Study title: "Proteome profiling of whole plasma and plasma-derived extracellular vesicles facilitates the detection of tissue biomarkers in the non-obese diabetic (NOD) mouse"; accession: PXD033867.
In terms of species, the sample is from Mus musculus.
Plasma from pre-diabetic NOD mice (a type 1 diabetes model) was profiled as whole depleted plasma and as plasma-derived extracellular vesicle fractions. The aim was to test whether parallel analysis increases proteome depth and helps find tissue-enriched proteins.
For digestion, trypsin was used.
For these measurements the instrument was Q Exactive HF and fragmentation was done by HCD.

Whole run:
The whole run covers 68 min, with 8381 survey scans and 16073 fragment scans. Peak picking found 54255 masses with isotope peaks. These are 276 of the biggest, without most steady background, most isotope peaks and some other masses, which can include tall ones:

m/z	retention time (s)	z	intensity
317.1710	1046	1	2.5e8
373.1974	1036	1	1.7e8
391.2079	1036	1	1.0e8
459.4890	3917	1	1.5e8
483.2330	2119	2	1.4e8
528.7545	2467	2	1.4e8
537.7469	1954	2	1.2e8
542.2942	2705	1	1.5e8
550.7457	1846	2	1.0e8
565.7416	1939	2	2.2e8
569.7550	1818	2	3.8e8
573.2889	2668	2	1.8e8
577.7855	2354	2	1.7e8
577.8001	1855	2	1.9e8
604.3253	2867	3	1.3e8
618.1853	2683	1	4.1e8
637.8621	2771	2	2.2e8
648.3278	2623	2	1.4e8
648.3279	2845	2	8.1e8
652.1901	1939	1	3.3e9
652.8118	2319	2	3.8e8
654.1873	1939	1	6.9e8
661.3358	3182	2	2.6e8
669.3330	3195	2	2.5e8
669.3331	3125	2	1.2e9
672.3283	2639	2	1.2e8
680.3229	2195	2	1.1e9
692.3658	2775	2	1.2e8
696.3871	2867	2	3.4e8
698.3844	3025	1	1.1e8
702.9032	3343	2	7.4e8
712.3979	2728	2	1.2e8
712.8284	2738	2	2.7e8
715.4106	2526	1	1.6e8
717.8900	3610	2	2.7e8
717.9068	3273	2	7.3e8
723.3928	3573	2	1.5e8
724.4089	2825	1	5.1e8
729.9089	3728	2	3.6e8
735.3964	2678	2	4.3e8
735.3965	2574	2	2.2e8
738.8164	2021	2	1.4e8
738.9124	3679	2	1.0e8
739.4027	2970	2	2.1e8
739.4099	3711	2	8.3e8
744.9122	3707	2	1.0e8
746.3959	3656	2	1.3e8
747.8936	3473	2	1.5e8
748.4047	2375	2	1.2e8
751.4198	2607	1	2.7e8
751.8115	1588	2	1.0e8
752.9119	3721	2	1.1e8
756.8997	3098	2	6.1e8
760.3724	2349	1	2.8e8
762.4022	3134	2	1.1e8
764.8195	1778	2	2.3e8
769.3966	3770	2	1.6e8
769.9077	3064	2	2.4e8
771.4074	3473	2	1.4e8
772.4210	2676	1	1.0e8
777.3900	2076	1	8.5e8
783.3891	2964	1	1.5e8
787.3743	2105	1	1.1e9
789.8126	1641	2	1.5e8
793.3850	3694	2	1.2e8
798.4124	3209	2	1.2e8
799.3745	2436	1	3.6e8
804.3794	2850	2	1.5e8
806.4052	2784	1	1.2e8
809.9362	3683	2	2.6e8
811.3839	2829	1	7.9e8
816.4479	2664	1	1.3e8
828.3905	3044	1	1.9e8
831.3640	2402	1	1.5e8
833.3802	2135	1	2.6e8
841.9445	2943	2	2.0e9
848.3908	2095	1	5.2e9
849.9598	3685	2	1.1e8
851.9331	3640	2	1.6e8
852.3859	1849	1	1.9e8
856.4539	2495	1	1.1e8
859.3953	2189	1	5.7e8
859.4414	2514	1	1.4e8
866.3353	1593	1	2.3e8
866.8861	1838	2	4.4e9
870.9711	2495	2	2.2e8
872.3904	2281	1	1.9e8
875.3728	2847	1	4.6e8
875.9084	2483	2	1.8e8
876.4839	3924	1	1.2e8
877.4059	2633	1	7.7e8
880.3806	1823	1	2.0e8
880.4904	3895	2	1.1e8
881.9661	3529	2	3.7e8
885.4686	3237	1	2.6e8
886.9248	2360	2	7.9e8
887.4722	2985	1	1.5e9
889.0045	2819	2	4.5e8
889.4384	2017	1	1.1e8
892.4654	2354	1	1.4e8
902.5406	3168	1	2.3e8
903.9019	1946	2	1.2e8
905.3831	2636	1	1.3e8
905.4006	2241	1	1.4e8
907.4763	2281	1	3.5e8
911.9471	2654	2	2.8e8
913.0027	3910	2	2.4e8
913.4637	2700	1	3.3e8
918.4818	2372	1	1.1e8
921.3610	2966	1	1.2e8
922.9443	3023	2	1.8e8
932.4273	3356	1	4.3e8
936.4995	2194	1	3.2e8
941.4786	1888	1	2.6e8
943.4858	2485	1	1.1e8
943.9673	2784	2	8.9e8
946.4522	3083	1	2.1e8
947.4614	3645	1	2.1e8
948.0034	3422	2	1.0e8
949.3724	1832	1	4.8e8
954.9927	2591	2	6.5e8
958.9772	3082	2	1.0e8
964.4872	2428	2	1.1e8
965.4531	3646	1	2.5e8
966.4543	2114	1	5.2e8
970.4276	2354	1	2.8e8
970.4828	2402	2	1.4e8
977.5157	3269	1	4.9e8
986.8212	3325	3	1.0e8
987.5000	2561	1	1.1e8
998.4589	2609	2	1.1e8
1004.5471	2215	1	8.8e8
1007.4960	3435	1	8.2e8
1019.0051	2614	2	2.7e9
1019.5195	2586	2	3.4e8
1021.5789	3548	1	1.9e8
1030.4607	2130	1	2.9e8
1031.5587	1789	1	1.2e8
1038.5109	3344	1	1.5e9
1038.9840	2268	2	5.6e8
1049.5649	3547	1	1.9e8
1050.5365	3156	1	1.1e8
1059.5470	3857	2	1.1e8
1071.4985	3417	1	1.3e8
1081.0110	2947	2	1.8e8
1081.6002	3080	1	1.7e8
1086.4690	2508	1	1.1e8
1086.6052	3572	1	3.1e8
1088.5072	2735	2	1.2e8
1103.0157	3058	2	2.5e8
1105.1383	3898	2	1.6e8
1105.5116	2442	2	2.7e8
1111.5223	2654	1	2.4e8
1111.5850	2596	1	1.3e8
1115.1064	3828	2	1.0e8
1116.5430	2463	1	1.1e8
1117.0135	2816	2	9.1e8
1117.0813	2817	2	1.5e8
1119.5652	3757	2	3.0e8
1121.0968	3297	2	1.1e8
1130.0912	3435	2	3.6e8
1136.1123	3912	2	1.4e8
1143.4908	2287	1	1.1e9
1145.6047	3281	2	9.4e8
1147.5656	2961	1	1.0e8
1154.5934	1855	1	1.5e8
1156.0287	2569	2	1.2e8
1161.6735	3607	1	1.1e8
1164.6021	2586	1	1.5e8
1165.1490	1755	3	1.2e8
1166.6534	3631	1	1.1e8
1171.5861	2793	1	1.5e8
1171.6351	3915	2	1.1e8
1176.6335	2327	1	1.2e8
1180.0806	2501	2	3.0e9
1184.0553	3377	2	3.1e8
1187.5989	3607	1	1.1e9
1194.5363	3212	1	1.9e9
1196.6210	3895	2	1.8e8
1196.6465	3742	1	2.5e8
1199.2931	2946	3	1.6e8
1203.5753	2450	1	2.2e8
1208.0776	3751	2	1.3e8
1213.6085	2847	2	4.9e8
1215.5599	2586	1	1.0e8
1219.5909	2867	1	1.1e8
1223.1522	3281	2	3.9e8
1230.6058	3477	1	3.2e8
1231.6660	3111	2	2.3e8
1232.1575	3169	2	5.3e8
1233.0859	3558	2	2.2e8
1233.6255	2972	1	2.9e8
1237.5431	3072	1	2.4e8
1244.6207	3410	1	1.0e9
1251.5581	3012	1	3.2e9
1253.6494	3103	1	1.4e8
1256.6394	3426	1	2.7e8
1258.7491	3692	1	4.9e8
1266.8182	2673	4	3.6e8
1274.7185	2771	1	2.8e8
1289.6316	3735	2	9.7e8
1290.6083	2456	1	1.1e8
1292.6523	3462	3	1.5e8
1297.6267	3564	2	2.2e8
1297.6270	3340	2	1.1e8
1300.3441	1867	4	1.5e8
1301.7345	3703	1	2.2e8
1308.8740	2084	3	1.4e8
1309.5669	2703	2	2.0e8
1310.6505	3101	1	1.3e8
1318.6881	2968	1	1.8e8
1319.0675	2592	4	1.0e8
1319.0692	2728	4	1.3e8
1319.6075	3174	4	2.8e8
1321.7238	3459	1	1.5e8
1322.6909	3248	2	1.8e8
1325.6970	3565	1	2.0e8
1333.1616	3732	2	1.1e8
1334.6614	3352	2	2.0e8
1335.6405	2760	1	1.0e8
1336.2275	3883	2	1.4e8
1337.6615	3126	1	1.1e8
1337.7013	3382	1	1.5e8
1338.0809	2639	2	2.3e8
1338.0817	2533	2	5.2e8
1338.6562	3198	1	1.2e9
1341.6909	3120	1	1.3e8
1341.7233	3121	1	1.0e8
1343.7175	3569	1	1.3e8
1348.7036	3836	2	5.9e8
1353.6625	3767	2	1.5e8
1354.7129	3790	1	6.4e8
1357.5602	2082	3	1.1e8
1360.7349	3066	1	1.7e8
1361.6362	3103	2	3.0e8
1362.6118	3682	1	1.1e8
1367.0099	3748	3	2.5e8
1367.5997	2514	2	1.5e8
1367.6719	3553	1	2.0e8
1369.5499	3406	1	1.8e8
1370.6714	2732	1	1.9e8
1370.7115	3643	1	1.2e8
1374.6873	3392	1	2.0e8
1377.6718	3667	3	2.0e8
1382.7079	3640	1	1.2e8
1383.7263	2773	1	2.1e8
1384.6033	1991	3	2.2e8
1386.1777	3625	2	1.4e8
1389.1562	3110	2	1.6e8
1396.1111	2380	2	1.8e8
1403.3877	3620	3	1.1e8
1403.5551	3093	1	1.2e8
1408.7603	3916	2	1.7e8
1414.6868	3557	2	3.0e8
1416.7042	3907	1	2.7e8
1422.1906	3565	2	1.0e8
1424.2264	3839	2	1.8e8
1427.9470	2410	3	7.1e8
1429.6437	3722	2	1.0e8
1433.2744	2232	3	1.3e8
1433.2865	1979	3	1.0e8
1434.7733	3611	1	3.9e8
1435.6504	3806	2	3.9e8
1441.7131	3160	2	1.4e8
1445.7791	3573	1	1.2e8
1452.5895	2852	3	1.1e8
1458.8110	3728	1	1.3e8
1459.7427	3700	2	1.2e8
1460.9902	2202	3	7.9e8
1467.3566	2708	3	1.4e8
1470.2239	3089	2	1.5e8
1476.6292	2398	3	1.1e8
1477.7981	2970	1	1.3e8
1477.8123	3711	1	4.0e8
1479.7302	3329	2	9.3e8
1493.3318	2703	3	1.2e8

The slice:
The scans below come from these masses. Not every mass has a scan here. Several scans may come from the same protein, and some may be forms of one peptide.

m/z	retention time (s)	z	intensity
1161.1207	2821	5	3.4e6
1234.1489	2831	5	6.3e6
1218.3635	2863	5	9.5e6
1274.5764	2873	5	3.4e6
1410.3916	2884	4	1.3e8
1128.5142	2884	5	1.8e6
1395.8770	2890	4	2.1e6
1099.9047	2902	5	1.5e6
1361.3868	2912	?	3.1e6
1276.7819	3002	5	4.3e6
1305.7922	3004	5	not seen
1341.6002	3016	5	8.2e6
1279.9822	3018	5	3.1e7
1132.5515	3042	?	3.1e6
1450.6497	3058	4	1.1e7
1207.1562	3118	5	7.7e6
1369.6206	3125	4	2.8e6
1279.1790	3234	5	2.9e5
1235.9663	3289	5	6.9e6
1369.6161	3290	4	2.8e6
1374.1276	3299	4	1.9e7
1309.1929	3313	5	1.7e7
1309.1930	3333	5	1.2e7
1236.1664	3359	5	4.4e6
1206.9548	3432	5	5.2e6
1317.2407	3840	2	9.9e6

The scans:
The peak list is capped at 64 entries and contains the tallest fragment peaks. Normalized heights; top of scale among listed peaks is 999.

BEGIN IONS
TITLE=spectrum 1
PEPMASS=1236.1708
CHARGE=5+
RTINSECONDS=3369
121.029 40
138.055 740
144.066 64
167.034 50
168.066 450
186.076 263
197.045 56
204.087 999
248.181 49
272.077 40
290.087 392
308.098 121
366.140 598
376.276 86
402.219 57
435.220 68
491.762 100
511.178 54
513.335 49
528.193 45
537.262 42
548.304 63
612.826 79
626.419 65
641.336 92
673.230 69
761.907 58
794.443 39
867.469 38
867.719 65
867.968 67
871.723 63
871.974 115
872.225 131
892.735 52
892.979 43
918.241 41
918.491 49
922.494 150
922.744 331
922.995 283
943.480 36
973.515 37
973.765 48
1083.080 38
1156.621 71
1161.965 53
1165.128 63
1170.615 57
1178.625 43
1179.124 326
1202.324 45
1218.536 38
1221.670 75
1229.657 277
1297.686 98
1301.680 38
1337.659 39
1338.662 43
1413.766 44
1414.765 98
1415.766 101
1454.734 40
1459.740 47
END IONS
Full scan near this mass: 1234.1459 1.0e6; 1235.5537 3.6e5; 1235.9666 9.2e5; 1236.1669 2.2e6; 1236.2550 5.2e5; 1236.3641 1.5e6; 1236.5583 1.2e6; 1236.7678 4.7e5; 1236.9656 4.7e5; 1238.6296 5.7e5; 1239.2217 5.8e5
First choice: no peptide assigned

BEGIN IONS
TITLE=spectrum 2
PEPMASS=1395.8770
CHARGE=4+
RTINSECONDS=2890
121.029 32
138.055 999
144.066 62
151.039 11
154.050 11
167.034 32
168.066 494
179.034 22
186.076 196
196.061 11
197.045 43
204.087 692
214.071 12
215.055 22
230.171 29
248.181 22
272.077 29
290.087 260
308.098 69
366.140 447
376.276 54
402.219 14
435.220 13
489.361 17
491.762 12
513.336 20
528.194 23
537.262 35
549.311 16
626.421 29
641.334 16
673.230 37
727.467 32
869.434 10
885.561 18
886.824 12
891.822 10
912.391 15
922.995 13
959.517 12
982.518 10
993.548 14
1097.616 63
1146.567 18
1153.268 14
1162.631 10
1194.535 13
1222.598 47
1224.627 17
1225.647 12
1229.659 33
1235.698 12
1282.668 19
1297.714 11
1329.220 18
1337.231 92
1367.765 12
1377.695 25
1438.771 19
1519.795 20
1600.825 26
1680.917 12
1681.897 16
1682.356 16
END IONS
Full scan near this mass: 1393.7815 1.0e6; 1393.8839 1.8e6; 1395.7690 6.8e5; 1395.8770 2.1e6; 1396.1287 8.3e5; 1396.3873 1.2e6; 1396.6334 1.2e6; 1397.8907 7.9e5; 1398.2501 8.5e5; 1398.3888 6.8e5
First choice: unknown

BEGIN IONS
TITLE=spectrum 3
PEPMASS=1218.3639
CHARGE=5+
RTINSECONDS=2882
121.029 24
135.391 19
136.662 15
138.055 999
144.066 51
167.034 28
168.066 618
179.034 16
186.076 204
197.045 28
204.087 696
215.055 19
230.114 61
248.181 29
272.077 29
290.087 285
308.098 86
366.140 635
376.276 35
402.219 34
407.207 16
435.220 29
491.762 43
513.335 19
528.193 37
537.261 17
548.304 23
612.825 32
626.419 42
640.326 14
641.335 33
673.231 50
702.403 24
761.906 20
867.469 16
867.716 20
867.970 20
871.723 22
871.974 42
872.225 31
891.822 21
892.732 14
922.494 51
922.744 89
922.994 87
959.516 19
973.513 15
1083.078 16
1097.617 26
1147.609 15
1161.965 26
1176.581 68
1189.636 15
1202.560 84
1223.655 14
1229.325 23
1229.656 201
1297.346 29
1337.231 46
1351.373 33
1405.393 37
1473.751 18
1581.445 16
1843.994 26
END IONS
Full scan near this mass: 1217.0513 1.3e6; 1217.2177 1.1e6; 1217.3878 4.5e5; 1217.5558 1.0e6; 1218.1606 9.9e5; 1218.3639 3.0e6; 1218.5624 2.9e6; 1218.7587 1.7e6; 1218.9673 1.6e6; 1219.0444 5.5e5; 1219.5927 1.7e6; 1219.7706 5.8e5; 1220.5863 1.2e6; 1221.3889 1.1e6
First choice: unknown

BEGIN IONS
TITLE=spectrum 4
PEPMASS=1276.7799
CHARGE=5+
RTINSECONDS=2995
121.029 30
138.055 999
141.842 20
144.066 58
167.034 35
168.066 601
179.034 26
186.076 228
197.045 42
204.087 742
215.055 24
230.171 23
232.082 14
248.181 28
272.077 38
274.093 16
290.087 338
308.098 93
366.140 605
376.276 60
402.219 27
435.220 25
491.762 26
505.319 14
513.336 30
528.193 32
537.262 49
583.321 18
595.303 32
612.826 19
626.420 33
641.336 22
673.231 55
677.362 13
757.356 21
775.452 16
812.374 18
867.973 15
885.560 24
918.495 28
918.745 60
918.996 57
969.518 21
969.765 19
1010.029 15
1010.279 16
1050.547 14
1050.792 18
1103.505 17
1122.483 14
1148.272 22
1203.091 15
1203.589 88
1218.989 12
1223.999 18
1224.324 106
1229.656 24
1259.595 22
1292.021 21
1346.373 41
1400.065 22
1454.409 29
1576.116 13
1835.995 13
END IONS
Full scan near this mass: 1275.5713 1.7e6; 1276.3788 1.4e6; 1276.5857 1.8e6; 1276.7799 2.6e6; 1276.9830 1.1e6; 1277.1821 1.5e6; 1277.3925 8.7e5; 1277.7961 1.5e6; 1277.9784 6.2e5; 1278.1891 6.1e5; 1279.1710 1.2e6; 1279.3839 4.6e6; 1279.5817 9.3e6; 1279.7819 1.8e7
First choice: none found

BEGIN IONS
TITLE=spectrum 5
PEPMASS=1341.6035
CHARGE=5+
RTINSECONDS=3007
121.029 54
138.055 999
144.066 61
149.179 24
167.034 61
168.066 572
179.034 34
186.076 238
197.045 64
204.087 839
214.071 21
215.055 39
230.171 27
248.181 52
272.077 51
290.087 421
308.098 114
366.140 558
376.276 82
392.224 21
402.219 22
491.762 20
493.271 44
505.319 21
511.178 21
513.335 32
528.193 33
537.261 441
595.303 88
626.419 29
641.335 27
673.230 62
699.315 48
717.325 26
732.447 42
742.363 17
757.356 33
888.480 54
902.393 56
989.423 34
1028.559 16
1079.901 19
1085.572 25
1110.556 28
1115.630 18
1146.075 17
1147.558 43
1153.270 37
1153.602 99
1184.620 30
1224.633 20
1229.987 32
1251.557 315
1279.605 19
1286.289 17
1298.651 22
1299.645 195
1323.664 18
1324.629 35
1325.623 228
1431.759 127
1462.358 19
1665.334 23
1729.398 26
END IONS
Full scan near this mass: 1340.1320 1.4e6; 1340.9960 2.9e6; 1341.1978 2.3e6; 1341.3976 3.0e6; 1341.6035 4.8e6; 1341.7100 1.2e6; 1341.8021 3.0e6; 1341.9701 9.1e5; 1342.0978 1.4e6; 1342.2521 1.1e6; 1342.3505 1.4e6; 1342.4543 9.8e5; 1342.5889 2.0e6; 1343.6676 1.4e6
First choice: (+229.16)-GDTHTQILEGLQFNLTQTSEADIHK(+229.16) with an N-glycan of about 3447 Da, composition not settled, taking the precursor as the M+2 isotope peak
Reliability: highly likely, 90%
Source protein: Alpha-1-antitrypsin 1-2 (Serpina1b, P22599) (or a close relative)
Peak labels: 138.055 -> oxonium HexNAc fragment, 144.066 -> oxonium HexNAc fragment, 168.066 -> oxonium HexNAc-2H2O, 186.076 -> oxonium HexNAc-H2O, 204.087 -> oxonium HexNAc, 230.171 -> whole tag, 366.140 -> oxonium HexHexNAc, 376.276 -> y1, 402.219 -> b2, 491.762 -> b7²⁺, 513.335 -> y2, 528.193 -> oxonium Hex2HexNAc, 626.419 -> y3, 641.335 -> b10²⁺, 1028.559 -> y7, 1085.572 -> Y0³⁺, 1153.270 -> Y1³⁺, 1153.602 -> Y1³⁺+i, 1224.633 -> b9, 1729.398 -> Y1²⁺

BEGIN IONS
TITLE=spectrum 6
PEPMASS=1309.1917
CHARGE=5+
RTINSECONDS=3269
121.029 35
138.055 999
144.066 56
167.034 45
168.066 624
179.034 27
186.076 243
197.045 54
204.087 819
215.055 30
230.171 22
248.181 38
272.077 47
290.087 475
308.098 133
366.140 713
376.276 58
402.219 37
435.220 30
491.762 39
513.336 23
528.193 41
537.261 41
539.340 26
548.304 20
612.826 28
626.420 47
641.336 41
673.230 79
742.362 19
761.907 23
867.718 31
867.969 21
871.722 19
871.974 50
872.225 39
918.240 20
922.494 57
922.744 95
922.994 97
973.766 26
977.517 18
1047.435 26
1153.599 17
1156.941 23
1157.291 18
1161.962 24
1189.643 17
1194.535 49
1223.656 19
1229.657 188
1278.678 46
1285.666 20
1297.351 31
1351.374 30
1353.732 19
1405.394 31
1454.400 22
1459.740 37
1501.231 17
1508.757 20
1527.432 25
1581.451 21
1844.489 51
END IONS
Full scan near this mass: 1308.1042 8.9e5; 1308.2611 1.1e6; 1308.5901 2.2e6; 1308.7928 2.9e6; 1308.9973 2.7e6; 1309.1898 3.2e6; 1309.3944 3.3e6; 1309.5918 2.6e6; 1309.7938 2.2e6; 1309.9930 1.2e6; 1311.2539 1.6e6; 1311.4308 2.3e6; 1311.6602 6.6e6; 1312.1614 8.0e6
First choice: unassigned

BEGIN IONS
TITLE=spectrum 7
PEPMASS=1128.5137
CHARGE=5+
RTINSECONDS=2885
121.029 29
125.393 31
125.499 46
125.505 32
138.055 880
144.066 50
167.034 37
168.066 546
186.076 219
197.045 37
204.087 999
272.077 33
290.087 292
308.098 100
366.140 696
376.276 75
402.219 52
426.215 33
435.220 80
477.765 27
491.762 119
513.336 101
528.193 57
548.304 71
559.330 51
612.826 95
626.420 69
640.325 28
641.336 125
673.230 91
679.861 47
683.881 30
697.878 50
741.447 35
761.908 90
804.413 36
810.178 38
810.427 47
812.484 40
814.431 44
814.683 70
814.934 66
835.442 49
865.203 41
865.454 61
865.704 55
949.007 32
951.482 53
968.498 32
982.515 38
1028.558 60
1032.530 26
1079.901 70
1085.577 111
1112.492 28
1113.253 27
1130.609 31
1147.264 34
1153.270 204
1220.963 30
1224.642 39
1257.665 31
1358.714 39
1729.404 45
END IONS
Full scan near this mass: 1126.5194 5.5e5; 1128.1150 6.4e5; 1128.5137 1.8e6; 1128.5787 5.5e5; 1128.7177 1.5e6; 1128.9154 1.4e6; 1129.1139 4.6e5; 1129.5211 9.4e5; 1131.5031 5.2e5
First choice: (+229.16)-GDTHTQILEGLQFNLTQTSEADIHK(+229.16) with an N-glycan of about 2384 Da, composition not settled
Reliability: highly likely, 90%
Source protein: Alpha-1-antitrypsin 1-2 (Serpina1b, P22599) (or a close relative)
Peak labels: 138.055 -> oxonium HexNAc fragment, 144.066 -> oxonium HexNAc fragment, 168.066 -> oxonium HexNAc-2H2O, 186.076 -> oxonium HexNAc-H2O, 204.087 -> oxonium HexNAc, 366.140 -> oxonium HexHexNAc, 376.276 -> y1, 402.219 -> b2, 426.215 -> b6-H2O²⁺, 435.220 -> b6²⁺, 491.762 -> b7²⁺, 513.336 -> y2, 528.193 -> oxonium Hex2HexNAc, 548.304 -> b8²⁺, 612.826 -> b9²⁺, 626.420 -> y3, 640.325 -> b4, 641.336 -> b10²⁺, 679.861 -> y10²⁺, 697.878 -> b11²⁺, 741.447 -> y4, 761.908 -> b12²⁺, 812.484 -> y5, 814.431 -> Y0⁴⁺, 814.683 -> Y0⁴⁺+i, 814.934 -> Y0⁴⁺+2i, 835.442 -> b13²⁺, 865.203 -> Y1⁴⁺, 865.454 -> Y1⁴⁺+i, 865.704 -> Y1⁴⁺+2i, 949.007 -> b15²⁺, 982.515 -> b7, 1028.558 -> y7, 1085.577 -> Y0³⁺, 1153.270 -> Y1³⁺, 1220.963 -> Y2³⁺, 1224.642 -> b9, 1257.665 -> y9, 1358.714 -> y10, 1729.404 -> Y1²⁺

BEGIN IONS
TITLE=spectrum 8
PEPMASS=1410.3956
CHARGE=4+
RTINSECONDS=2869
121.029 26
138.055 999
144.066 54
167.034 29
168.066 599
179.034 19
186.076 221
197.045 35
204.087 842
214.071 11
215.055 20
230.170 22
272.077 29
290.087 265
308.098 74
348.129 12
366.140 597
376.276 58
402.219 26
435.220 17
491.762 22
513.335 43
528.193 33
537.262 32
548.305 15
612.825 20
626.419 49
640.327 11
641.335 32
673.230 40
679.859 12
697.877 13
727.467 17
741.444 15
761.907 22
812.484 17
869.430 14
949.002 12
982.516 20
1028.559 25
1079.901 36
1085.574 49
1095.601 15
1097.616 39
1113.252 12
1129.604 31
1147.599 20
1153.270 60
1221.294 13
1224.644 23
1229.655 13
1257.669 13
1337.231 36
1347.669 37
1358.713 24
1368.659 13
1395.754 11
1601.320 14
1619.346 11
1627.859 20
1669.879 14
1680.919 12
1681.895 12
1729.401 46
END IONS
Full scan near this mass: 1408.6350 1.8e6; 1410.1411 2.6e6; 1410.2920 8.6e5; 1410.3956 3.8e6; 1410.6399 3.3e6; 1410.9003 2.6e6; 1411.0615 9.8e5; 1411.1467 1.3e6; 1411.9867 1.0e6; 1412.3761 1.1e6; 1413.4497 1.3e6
First choice: (+229.16)-GDTHTQILEGLQFNLTQTSEADIHK(+229.16), glycosylated (about 2384 Da of glycan, composition uncertain)
Reliability: highly likely, 90%
Source protein: Alpha-1-antitrypsin 1-2 (Serpina1b, P22599) (or a close relative)
Peak labels: 138.055 -> oxonium HexNAc fragment, 144.066 -> oxonium HexNAc fragment, 168.066 -> oxonium HexNAc-2H2O, 186.076 -> oxonium HexNAc-H2O, 204.087 -> oxonium HexNAc, 230.170 -> whole tag, 366.140 -> oxonium HexHexNAc, 376.276 -> y1, 402.219 -> b2, 435.220 -> b6²⁺, 491.762 -> b7²⁺, 513.335 -> y2, 528.193 -> oxonium Hex2HexNAc, 548.305 -> b8²⁺, 612.825 -> b9²⁺, 626.419 -> y3, 640.327 -> b4, 641.335 -> b10²⁺, 679.859 -> y10²⁺, 697.877 -> b11²⁺, 741.444 -> y4, 761.907 -> b12²⁺, 812.484 -> y5, 869.430 -> b6, 949.002 -> b15²⁺, 982.516 -> b7, 1028.559 -> y7, 1085.574 -> Y0³⁺, 1095.601 -> b8, 1129.604 -> y8, 1153.270 -> Y1³⁺, 1224.644 -> b9, 1257.669 -> y9, 1358.713 -> y10, 1627.859 -> Y0²⁺, 1669.879 -> b13, 1729.401 -> Y1²⁺

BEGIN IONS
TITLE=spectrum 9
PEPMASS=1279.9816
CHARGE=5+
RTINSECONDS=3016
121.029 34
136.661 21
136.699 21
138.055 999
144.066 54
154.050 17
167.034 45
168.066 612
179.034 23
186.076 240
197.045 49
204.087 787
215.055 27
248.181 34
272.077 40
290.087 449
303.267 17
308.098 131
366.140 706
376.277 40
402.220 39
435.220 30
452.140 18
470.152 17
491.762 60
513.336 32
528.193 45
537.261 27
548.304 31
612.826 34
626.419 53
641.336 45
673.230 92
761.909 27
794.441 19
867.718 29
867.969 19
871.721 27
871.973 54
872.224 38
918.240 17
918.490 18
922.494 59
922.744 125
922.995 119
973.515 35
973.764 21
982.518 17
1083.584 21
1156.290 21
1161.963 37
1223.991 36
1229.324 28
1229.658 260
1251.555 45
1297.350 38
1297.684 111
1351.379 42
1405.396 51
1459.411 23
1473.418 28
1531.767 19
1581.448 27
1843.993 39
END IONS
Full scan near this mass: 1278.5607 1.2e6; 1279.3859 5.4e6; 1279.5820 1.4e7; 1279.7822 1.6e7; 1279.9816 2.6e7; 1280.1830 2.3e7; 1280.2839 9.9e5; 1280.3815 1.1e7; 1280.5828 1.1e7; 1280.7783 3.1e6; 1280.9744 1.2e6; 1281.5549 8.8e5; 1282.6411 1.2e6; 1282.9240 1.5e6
First choice: no reliable match

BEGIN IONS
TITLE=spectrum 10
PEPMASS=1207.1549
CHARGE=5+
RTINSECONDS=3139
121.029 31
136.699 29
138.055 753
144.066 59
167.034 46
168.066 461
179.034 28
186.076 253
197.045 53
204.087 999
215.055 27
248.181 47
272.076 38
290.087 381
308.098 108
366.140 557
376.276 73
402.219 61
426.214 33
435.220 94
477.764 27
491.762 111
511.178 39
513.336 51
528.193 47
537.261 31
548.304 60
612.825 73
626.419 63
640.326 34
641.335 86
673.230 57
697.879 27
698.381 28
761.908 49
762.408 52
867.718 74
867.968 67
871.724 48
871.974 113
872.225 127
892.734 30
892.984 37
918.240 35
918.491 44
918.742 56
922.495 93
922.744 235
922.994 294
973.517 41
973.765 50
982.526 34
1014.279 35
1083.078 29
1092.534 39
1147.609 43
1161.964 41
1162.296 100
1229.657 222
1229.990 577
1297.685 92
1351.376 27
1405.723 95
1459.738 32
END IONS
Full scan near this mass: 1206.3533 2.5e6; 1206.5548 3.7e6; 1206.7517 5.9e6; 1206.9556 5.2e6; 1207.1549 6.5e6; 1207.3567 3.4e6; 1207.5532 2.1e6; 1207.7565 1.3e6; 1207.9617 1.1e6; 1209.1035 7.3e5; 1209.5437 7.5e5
First choice: unassigned

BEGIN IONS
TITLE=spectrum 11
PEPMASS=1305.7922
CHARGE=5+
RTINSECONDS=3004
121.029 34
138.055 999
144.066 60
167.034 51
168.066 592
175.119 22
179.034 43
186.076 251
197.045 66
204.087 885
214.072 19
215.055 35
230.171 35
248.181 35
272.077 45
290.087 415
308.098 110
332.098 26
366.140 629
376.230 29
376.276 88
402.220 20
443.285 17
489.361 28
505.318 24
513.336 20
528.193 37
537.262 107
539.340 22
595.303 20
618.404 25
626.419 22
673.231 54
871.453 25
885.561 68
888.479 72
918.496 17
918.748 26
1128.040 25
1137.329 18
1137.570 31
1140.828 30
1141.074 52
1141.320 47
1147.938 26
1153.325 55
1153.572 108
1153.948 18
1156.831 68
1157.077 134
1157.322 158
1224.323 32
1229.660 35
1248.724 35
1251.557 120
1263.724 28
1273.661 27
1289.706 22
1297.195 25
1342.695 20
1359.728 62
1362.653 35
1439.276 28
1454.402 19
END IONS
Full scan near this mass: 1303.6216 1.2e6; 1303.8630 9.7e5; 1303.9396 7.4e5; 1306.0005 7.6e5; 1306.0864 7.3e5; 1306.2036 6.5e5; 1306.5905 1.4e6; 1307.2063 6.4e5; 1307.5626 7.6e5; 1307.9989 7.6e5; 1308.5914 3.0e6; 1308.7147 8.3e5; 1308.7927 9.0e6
First choice: unidentified

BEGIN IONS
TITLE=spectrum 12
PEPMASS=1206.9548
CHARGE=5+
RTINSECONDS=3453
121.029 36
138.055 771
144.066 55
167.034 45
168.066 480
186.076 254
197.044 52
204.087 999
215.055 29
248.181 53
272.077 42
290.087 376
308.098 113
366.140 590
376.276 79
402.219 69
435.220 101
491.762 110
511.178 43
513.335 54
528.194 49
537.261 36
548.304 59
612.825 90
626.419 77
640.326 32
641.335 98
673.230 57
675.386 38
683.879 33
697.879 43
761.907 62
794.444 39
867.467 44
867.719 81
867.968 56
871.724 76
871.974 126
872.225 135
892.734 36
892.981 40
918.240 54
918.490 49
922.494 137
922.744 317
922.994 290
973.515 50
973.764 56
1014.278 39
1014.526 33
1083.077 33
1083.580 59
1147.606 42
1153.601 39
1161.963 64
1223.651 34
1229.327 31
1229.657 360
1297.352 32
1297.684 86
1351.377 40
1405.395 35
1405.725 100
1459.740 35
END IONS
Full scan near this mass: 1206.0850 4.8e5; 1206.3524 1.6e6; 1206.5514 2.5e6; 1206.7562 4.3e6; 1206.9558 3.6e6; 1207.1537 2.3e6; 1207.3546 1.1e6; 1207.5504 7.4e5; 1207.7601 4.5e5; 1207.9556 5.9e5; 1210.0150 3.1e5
First choice: not identified

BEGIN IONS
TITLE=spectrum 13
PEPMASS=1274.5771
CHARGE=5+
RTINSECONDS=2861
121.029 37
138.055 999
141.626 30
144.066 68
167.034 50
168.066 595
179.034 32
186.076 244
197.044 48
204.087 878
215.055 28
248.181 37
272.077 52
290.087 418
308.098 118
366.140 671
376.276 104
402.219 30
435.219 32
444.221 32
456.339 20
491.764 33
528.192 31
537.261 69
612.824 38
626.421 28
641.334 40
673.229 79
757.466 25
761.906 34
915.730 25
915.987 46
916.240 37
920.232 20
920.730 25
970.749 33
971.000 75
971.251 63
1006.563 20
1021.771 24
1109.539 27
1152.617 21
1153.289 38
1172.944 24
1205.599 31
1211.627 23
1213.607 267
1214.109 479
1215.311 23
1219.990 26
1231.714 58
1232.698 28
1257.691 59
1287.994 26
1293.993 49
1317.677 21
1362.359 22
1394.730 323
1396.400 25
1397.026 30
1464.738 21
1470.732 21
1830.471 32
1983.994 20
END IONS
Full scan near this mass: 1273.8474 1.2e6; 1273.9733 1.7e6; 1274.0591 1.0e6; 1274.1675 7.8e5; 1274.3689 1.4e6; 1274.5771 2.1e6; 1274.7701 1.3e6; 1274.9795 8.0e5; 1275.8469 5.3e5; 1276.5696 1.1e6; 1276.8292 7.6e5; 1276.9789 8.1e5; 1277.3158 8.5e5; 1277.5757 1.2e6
First choice: no peptide assigned

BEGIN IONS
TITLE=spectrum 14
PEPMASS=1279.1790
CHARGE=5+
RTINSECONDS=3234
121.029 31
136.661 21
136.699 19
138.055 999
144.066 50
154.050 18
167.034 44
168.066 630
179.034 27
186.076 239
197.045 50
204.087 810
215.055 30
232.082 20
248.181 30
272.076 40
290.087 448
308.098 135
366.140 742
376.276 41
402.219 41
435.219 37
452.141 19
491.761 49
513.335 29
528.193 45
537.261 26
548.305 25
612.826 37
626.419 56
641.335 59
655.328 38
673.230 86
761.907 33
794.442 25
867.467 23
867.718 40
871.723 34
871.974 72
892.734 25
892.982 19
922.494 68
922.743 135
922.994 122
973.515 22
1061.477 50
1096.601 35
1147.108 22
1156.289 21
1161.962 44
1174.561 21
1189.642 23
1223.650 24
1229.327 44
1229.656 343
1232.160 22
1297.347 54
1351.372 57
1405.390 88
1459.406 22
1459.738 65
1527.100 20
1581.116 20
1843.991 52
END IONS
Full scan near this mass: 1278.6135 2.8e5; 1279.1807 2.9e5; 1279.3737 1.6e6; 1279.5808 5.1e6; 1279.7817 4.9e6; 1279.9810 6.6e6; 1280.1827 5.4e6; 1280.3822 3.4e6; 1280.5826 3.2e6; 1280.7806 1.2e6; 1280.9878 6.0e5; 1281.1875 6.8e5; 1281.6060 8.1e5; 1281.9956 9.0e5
First choice: unidentified

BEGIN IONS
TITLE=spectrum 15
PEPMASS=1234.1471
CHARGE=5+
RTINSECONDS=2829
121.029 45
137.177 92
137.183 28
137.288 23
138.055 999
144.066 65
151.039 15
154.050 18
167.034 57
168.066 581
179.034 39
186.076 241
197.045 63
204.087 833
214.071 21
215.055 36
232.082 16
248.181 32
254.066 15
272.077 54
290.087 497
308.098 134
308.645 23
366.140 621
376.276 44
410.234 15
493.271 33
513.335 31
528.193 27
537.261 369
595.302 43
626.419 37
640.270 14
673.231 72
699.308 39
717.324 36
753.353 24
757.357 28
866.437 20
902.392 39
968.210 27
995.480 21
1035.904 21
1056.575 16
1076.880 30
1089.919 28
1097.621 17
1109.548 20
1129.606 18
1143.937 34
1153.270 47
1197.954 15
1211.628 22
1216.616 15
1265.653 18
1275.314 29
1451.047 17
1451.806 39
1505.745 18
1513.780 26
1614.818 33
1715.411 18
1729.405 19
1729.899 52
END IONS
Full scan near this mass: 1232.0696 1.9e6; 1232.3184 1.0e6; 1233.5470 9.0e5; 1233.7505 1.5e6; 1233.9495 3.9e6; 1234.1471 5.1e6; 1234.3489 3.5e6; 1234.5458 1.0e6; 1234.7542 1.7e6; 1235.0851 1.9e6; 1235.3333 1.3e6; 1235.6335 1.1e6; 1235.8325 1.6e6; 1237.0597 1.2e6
First choice: no reliable match

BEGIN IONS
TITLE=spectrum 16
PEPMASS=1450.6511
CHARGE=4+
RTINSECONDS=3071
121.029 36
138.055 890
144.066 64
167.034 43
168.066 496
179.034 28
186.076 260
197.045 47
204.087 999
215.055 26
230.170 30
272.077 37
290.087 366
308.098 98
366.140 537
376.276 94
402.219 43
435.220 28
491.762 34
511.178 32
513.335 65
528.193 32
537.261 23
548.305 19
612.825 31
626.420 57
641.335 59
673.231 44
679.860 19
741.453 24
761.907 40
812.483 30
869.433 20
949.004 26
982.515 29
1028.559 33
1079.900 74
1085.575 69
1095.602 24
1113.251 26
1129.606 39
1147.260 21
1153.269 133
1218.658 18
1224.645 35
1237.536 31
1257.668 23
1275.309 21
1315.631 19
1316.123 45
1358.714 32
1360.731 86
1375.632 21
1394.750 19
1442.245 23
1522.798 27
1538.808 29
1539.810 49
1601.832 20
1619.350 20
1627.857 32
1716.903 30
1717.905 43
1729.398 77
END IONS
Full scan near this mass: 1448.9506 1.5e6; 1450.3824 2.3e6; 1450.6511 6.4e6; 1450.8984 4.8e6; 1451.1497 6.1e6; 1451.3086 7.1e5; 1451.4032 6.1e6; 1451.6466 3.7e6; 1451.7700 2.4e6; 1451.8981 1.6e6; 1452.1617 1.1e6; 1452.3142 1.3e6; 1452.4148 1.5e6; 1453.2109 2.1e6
First choice: (+229.16)-GDTHTQILEGLQFN(+2543.85)LTQTSEADIHK(+229.16) with an M+1 precursor
Reliability: highly likely, 90%
Source protein: Alpha-1-antitrypsin 1-2 (Serpina1b, P22599) (or a close relative)
Peak labels: 138.055 -> oxonium HexNAc fragment, 144.066 -> oxonium HexNAc fragment, 168.066 -> oxonium HexNAc-2H2O, 186.076 -> oxonium HexNAc-H2O, 204.087 -> oxonium HexNAc, 230.170 -> whole tag, 290.087 -> oxonium NeuGc-H2O, 308.098 -> oxonium NeuGc, 366.140 -> oxonium HexHexNAc, 376.276 -> y1, 402.219 -> b2, 435.220 -> b6²⁺, 491.762 -> b7²⁺, 513.335 -> y2, 528.193 -> oxonium Hex2HexNAc, 548.305 -> b8²⁺, 612.825 -> b9²⁺, 626.420 -> y3, 641.335 -> b10²⁺, 679.860 -> y10²⁺, 741.453 -> y4, 761.907 -> b12²⁺, 812.483 -> y5, 869.433 -> b6, 949.004 -> b15²⁺, 982.515 -> b7, 1028.559 -> y7, 1085.575 -> Y0³⁺, 1095.602 -> b8, 1129.606 -> y8, 1153.269 -> Y1³⁺, 1224.645 -> b9, 1257.668 -> y9, 1358.714 -> y10, 1394.750 -> b11, 1522.798 -> b12, 1627.857 -> Y0²⁺, 1729.398 -> Y1²⁺

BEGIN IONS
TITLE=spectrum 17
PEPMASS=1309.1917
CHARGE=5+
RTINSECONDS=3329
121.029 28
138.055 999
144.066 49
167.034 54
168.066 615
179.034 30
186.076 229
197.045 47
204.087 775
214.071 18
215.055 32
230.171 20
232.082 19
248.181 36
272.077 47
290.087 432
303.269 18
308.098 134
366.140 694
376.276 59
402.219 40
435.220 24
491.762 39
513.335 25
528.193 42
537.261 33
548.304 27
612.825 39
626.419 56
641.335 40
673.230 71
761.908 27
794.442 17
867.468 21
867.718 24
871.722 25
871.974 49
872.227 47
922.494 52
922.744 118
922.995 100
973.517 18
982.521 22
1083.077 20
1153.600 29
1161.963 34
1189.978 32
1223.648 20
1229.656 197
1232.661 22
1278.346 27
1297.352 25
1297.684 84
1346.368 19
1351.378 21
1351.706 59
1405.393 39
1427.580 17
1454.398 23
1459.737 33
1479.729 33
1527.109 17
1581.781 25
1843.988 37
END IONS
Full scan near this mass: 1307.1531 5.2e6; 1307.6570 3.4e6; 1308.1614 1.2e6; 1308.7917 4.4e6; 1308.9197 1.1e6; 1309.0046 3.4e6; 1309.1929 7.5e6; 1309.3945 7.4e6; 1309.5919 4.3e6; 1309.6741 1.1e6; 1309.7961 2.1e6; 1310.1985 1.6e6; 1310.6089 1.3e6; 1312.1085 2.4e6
First choice: no reliable match

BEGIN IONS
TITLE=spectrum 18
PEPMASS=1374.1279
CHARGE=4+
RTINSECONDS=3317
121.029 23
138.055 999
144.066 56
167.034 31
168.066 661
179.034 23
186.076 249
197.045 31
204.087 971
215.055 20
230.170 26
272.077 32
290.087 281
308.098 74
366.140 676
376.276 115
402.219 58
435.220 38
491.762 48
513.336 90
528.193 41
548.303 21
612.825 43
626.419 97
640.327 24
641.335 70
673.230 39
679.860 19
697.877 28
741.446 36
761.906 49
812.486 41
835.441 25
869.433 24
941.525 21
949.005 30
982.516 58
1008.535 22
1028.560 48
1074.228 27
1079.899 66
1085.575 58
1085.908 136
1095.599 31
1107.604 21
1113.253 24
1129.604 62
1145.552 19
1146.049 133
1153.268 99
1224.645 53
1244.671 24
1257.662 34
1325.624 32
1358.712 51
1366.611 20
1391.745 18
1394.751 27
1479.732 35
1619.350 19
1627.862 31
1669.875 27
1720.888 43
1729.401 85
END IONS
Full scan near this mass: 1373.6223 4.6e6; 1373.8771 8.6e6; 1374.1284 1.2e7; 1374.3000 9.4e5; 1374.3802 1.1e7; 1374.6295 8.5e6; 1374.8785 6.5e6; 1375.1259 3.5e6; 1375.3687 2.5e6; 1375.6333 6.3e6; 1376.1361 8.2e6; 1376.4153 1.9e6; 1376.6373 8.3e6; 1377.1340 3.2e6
First choice: (+229.16)-GDTHTQILEGLQFN(+2236.76)LTQTSEADIHK(+229.16) with an M+2 precursor
Reliability: highly likely, 90%
Source protein: Alpha-1-antitrypsin 1-2 (Serpina1b, P22599) (or a close relative)
Peak labels: 138.055 -> oxonium HexNAc fragment, 144.066 -> oxonium HexNAc fragment, 168.066 -> oxonium HexNAc-2H2O, 186.076 -> oxonium HexNAc-H2O, 204.087 -> oxonium HexNAc, 230.170 -> whole tag, 290.087 -> oxonium NeuGc-H2O, 308.098 -> oxonium NeuGc, 366.140 -> oxonium HexHexNAc, 376.276 -> y1, 402.219 -> b2, 435.220 -> b6²⁺, 491.762 -> b7²⁺, 513.336 -> y2, 528.193 -> oxonium Hex2HexNAc, 548.303 -> b8²⁺, 612.825 -> b9²⁺, 626.419 -> y3, 640.327 -> b4, 641.335 -> b10²⁺, 679.860 -> y10²⁺, 697.877 -> b11²⁺, 741.446 -> y4, 761.906 -> b12²⁺, 812.486 -> y5, 835.441 -> b13²⁺, 869.433 -> b6, 941.525 -> y6, 949.005 -> b15²⁺, 982.516 -> b7, 1028.560 -> y7, 1085.575 -> Y0³⁺, 1085.908 -> Y0³⁺+i, 1095.599 -> b8, 1129.604 -> y8, 1153.268 -> Y1³⁺, 1224.645 -> b9, 1257.662 -> y9, 1358.712 -> y10, 1394.751 -> b11, 1627.862 -> Y0²⁺, 1669.875 -> b13, 1729.401 -> Y1²⁺

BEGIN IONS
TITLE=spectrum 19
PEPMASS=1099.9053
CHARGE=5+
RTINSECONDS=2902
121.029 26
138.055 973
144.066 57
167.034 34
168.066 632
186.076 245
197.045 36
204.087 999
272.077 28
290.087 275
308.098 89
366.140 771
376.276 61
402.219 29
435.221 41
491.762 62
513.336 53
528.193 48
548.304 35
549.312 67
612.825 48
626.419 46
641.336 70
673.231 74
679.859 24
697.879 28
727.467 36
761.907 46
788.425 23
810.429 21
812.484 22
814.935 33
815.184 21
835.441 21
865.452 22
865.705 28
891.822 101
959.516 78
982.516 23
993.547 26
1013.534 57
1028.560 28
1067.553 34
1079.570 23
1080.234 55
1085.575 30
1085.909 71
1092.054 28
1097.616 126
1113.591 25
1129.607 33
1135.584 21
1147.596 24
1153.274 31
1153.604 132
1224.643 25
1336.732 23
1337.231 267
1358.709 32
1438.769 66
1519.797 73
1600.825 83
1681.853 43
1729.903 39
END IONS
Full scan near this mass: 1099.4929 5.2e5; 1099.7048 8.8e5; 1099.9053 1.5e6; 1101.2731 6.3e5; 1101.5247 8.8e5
First choice: (+229.16)-GDTHTQILEGLQFNLTQTSEADIHK(+229.16) plus an N-glycan near 2239 Da; its composition is open, taking the precursor as the M+2 isotope peak
Reliability: highly likely, 90%
Source protein: Alpha-1-antitrypsin 1-2 (Serpina1b, P22599) (or a close relative)
Peak labels: 138.055 -> oxonium HexNAc fragment, 144.066 -> oxonium HexNAc fragment, 168.066 -> oxonium HexNAc-2H2O, 186.076 -> oxonium HexNAc-H2O, 204.087 -> oxonium HexNAc, 366.140 -> oxonium HexHexNAc, 376.276 -> y1, 402.219 -> b2, 435.221 -> b6²⁺, 491.762 -> b7²⁺, 513.336 -> y2, 528.193 -> oxonium Hex2HexNAc, 548.304 -> b8²⁺, 612.825 -> b9²⁺, 626.419 -> y3, 641.336 -> b10²⁺, 679.859 -> y10²⁺, 697.879 -> b11²⁺, 761.907 -> b12²⁺, 812.484 -> y5, 835.441 -> b13²⁺, 982.516 -> b7, 1028.560 -> y7, 1085.575 -> Y0³⁺, 1085.909 -> Y0³⁺+i, 1129.607 -> y8, 1153.274 -> Y1³⁺, 1224.643 -> b9, 1358.709 -> y10

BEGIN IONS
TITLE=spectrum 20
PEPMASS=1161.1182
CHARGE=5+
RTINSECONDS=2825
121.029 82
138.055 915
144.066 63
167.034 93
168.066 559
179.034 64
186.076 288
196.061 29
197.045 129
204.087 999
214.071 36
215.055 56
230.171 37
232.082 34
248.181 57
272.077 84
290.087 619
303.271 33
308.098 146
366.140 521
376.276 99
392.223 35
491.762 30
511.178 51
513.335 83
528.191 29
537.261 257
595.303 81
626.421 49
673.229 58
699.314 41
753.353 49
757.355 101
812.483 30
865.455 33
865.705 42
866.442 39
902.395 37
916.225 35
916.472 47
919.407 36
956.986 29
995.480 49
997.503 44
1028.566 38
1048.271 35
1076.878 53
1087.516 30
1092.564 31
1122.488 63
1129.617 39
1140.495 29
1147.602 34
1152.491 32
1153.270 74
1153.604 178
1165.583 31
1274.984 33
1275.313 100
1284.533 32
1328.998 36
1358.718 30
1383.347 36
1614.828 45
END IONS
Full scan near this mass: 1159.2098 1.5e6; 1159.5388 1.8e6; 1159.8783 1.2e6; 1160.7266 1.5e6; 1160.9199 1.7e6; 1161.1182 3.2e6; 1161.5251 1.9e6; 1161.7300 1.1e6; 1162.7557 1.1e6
First choice: (+229.16)-GDTHTQILEGLQFNLTQTSEADIHK(+229.16) carrying about 2545 Da of N-glycan of unsettled composition, taking the precursor as the M+2 isotope peak
Reliability: highly likely, 90%
Source protein: Alpha-1-antitrypsin 1-2 (Serpina1b, P22599) (or a close relative)
Peak labels: 138.055 -> oxonium HexNAc fragment, 144.066 -> oxonium HexNAc fragment, 168.066 -> oxonium HexNAc-2H2O, 186.076 -> oxonium HexNAc-H2O, 204.087 -> oxonium HexNAc, 230.171 -> whole tag, 290.087 -> oxonium NeuGc-H2O, 308.098 -> oxonium NeuGc, 366.140 -> oxonium HexHexNAc, 376.276 -> y1, 491.762 -> b7²⁺, 513.335 -> y2, 528.191 -> oxonium Hex2HexNAc, 626.421 -> y3, 812.483 -> y5, 1028.566 -> y7, 1129.617 -> y8, 1153.270 -> Y1³⁺, 1153.604 -> Y1³⁺+i, 1274.984 -> Y3³⁺, 1275.313 -> Y3³⁺+i, 1328.998 -> Y4³⁺, 1358.718 -> y10

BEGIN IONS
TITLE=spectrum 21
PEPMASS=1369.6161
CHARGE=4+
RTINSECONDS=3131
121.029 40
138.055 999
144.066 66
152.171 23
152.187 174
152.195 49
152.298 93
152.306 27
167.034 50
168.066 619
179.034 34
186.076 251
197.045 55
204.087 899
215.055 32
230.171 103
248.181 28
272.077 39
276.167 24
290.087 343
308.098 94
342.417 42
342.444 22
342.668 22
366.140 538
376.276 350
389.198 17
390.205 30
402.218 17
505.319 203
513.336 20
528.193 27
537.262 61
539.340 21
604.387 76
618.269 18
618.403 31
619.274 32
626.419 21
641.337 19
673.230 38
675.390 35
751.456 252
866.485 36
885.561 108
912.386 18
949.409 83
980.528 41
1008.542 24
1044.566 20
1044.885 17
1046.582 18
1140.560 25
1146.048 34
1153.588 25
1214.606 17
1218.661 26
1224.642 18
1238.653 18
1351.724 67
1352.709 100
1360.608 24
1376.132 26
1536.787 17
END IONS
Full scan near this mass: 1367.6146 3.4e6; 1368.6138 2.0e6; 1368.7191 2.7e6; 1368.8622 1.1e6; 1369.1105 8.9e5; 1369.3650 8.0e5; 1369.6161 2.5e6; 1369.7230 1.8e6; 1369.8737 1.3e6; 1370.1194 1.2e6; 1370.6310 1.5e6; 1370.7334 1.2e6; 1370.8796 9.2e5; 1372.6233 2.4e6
First choice: no reliable match

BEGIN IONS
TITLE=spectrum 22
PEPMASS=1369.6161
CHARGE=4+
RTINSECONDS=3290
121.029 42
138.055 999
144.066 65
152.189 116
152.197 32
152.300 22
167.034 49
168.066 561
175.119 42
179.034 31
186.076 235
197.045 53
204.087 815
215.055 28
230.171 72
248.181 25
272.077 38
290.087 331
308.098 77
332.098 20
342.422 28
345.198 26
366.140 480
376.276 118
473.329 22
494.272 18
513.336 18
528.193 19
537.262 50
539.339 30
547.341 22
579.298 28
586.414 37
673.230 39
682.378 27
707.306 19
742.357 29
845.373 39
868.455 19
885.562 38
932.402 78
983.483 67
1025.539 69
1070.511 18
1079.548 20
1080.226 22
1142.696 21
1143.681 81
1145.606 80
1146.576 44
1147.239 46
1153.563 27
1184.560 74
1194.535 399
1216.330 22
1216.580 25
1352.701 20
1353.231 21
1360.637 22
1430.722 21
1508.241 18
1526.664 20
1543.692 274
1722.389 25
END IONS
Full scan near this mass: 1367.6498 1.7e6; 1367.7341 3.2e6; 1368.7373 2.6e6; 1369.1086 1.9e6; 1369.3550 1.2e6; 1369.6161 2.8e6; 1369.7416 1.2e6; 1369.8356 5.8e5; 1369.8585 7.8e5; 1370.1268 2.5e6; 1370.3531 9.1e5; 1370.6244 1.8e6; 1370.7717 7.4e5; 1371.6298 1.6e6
First choice: no peptide assigned

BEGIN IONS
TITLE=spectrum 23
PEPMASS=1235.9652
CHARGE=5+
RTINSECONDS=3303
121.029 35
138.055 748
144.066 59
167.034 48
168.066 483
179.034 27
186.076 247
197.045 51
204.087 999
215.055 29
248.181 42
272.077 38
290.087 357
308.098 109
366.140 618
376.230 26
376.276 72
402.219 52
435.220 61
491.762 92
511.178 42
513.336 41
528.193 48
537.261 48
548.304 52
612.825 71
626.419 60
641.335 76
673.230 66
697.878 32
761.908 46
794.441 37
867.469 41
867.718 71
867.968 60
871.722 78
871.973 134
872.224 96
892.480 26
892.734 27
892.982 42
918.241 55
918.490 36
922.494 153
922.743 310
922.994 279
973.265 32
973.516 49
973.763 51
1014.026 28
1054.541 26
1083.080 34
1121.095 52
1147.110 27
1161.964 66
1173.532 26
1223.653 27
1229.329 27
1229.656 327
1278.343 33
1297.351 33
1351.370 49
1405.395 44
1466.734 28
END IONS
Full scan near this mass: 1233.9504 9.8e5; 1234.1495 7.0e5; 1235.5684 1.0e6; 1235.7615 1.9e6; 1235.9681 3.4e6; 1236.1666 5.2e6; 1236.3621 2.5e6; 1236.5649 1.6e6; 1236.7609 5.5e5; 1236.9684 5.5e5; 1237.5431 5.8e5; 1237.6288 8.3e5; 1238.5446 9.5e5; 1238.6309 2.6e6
First choice: no confident match

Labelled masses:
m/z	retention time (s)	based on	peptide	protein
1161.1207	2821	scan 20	(+229.16)-GDTHTQILEGLQFNLTQTSEADIHK(+229.16), glycosylated (about 2545 Da of glycan, composition uncertain), taking the precursor as the M+2 isotope peak	Serpina1b (or a close relative)
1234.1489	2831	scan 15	unlabelled	-
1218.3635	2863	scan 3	unlabelled	-
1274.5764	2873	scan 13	unlabelled	-
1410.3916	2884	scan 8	(+229.16)-GDTHTQILEGLQFNLTQTSEADIHK(+229.16) carrying about 2384 Da of N-glycan of unsettled composition	Serpina1b (or a close relative)
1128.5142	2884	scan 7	(+229.16)-GDTHTQILEGLQFNLTQTSEADIHK(+229.16) plus an N-glycan near 2384 Da; its composition is open	Serpina1b (or a close relative)
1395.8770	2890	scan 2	unlabelled	-
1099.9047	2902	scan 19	(+229.16)-GDTHTQILEGLQFNLTQTSEADIHK(+229.16) with an N-glycan of about 2239 Da, composition not settled, taking the precursor as the M+2 isotope peak	Serpina1b (or a close relative)
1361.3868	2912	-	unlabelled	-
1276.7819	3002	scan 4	unlabelled	-
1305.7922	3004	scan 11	unlabelled	-
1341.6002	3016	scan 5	(+229.16)-GDTHTQILEGLQFNLTQTSEADIHK(+229.16) plus an N-glycan near 3447 Da; its composition is open, taking the precursor as the M+2 isotope peak	Serpina1b (or a close relative)
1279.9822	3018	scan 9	unlabelled	-
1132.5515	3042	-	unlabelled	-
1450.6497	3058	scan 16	(+229.16)-GDTHTQILEGLQFN(+2543.85)LTQTSEADIHK(+229.16) with an M+1 precursor	Serpina1b (or a close relative)
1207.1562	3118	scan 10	unlabelled	-
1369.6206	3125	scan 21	unlabelled	-
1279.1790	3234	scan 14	unlabelled	-
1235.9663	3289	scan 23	unlabelled	-
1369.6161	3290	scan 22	unlabelled	-
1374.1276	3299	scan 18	(+229.16)-GDTHTQILEGLQFN(+2236.76)LTQTSEADIHK(+229.16) with an M+2 precursor	Serpina1b (or a close relative)
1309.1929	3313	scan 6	unlabelled	-
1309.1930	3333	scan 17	unlabelled	-
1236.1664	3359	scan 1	unlabelled	-
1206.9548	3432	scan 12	unlabelled	-
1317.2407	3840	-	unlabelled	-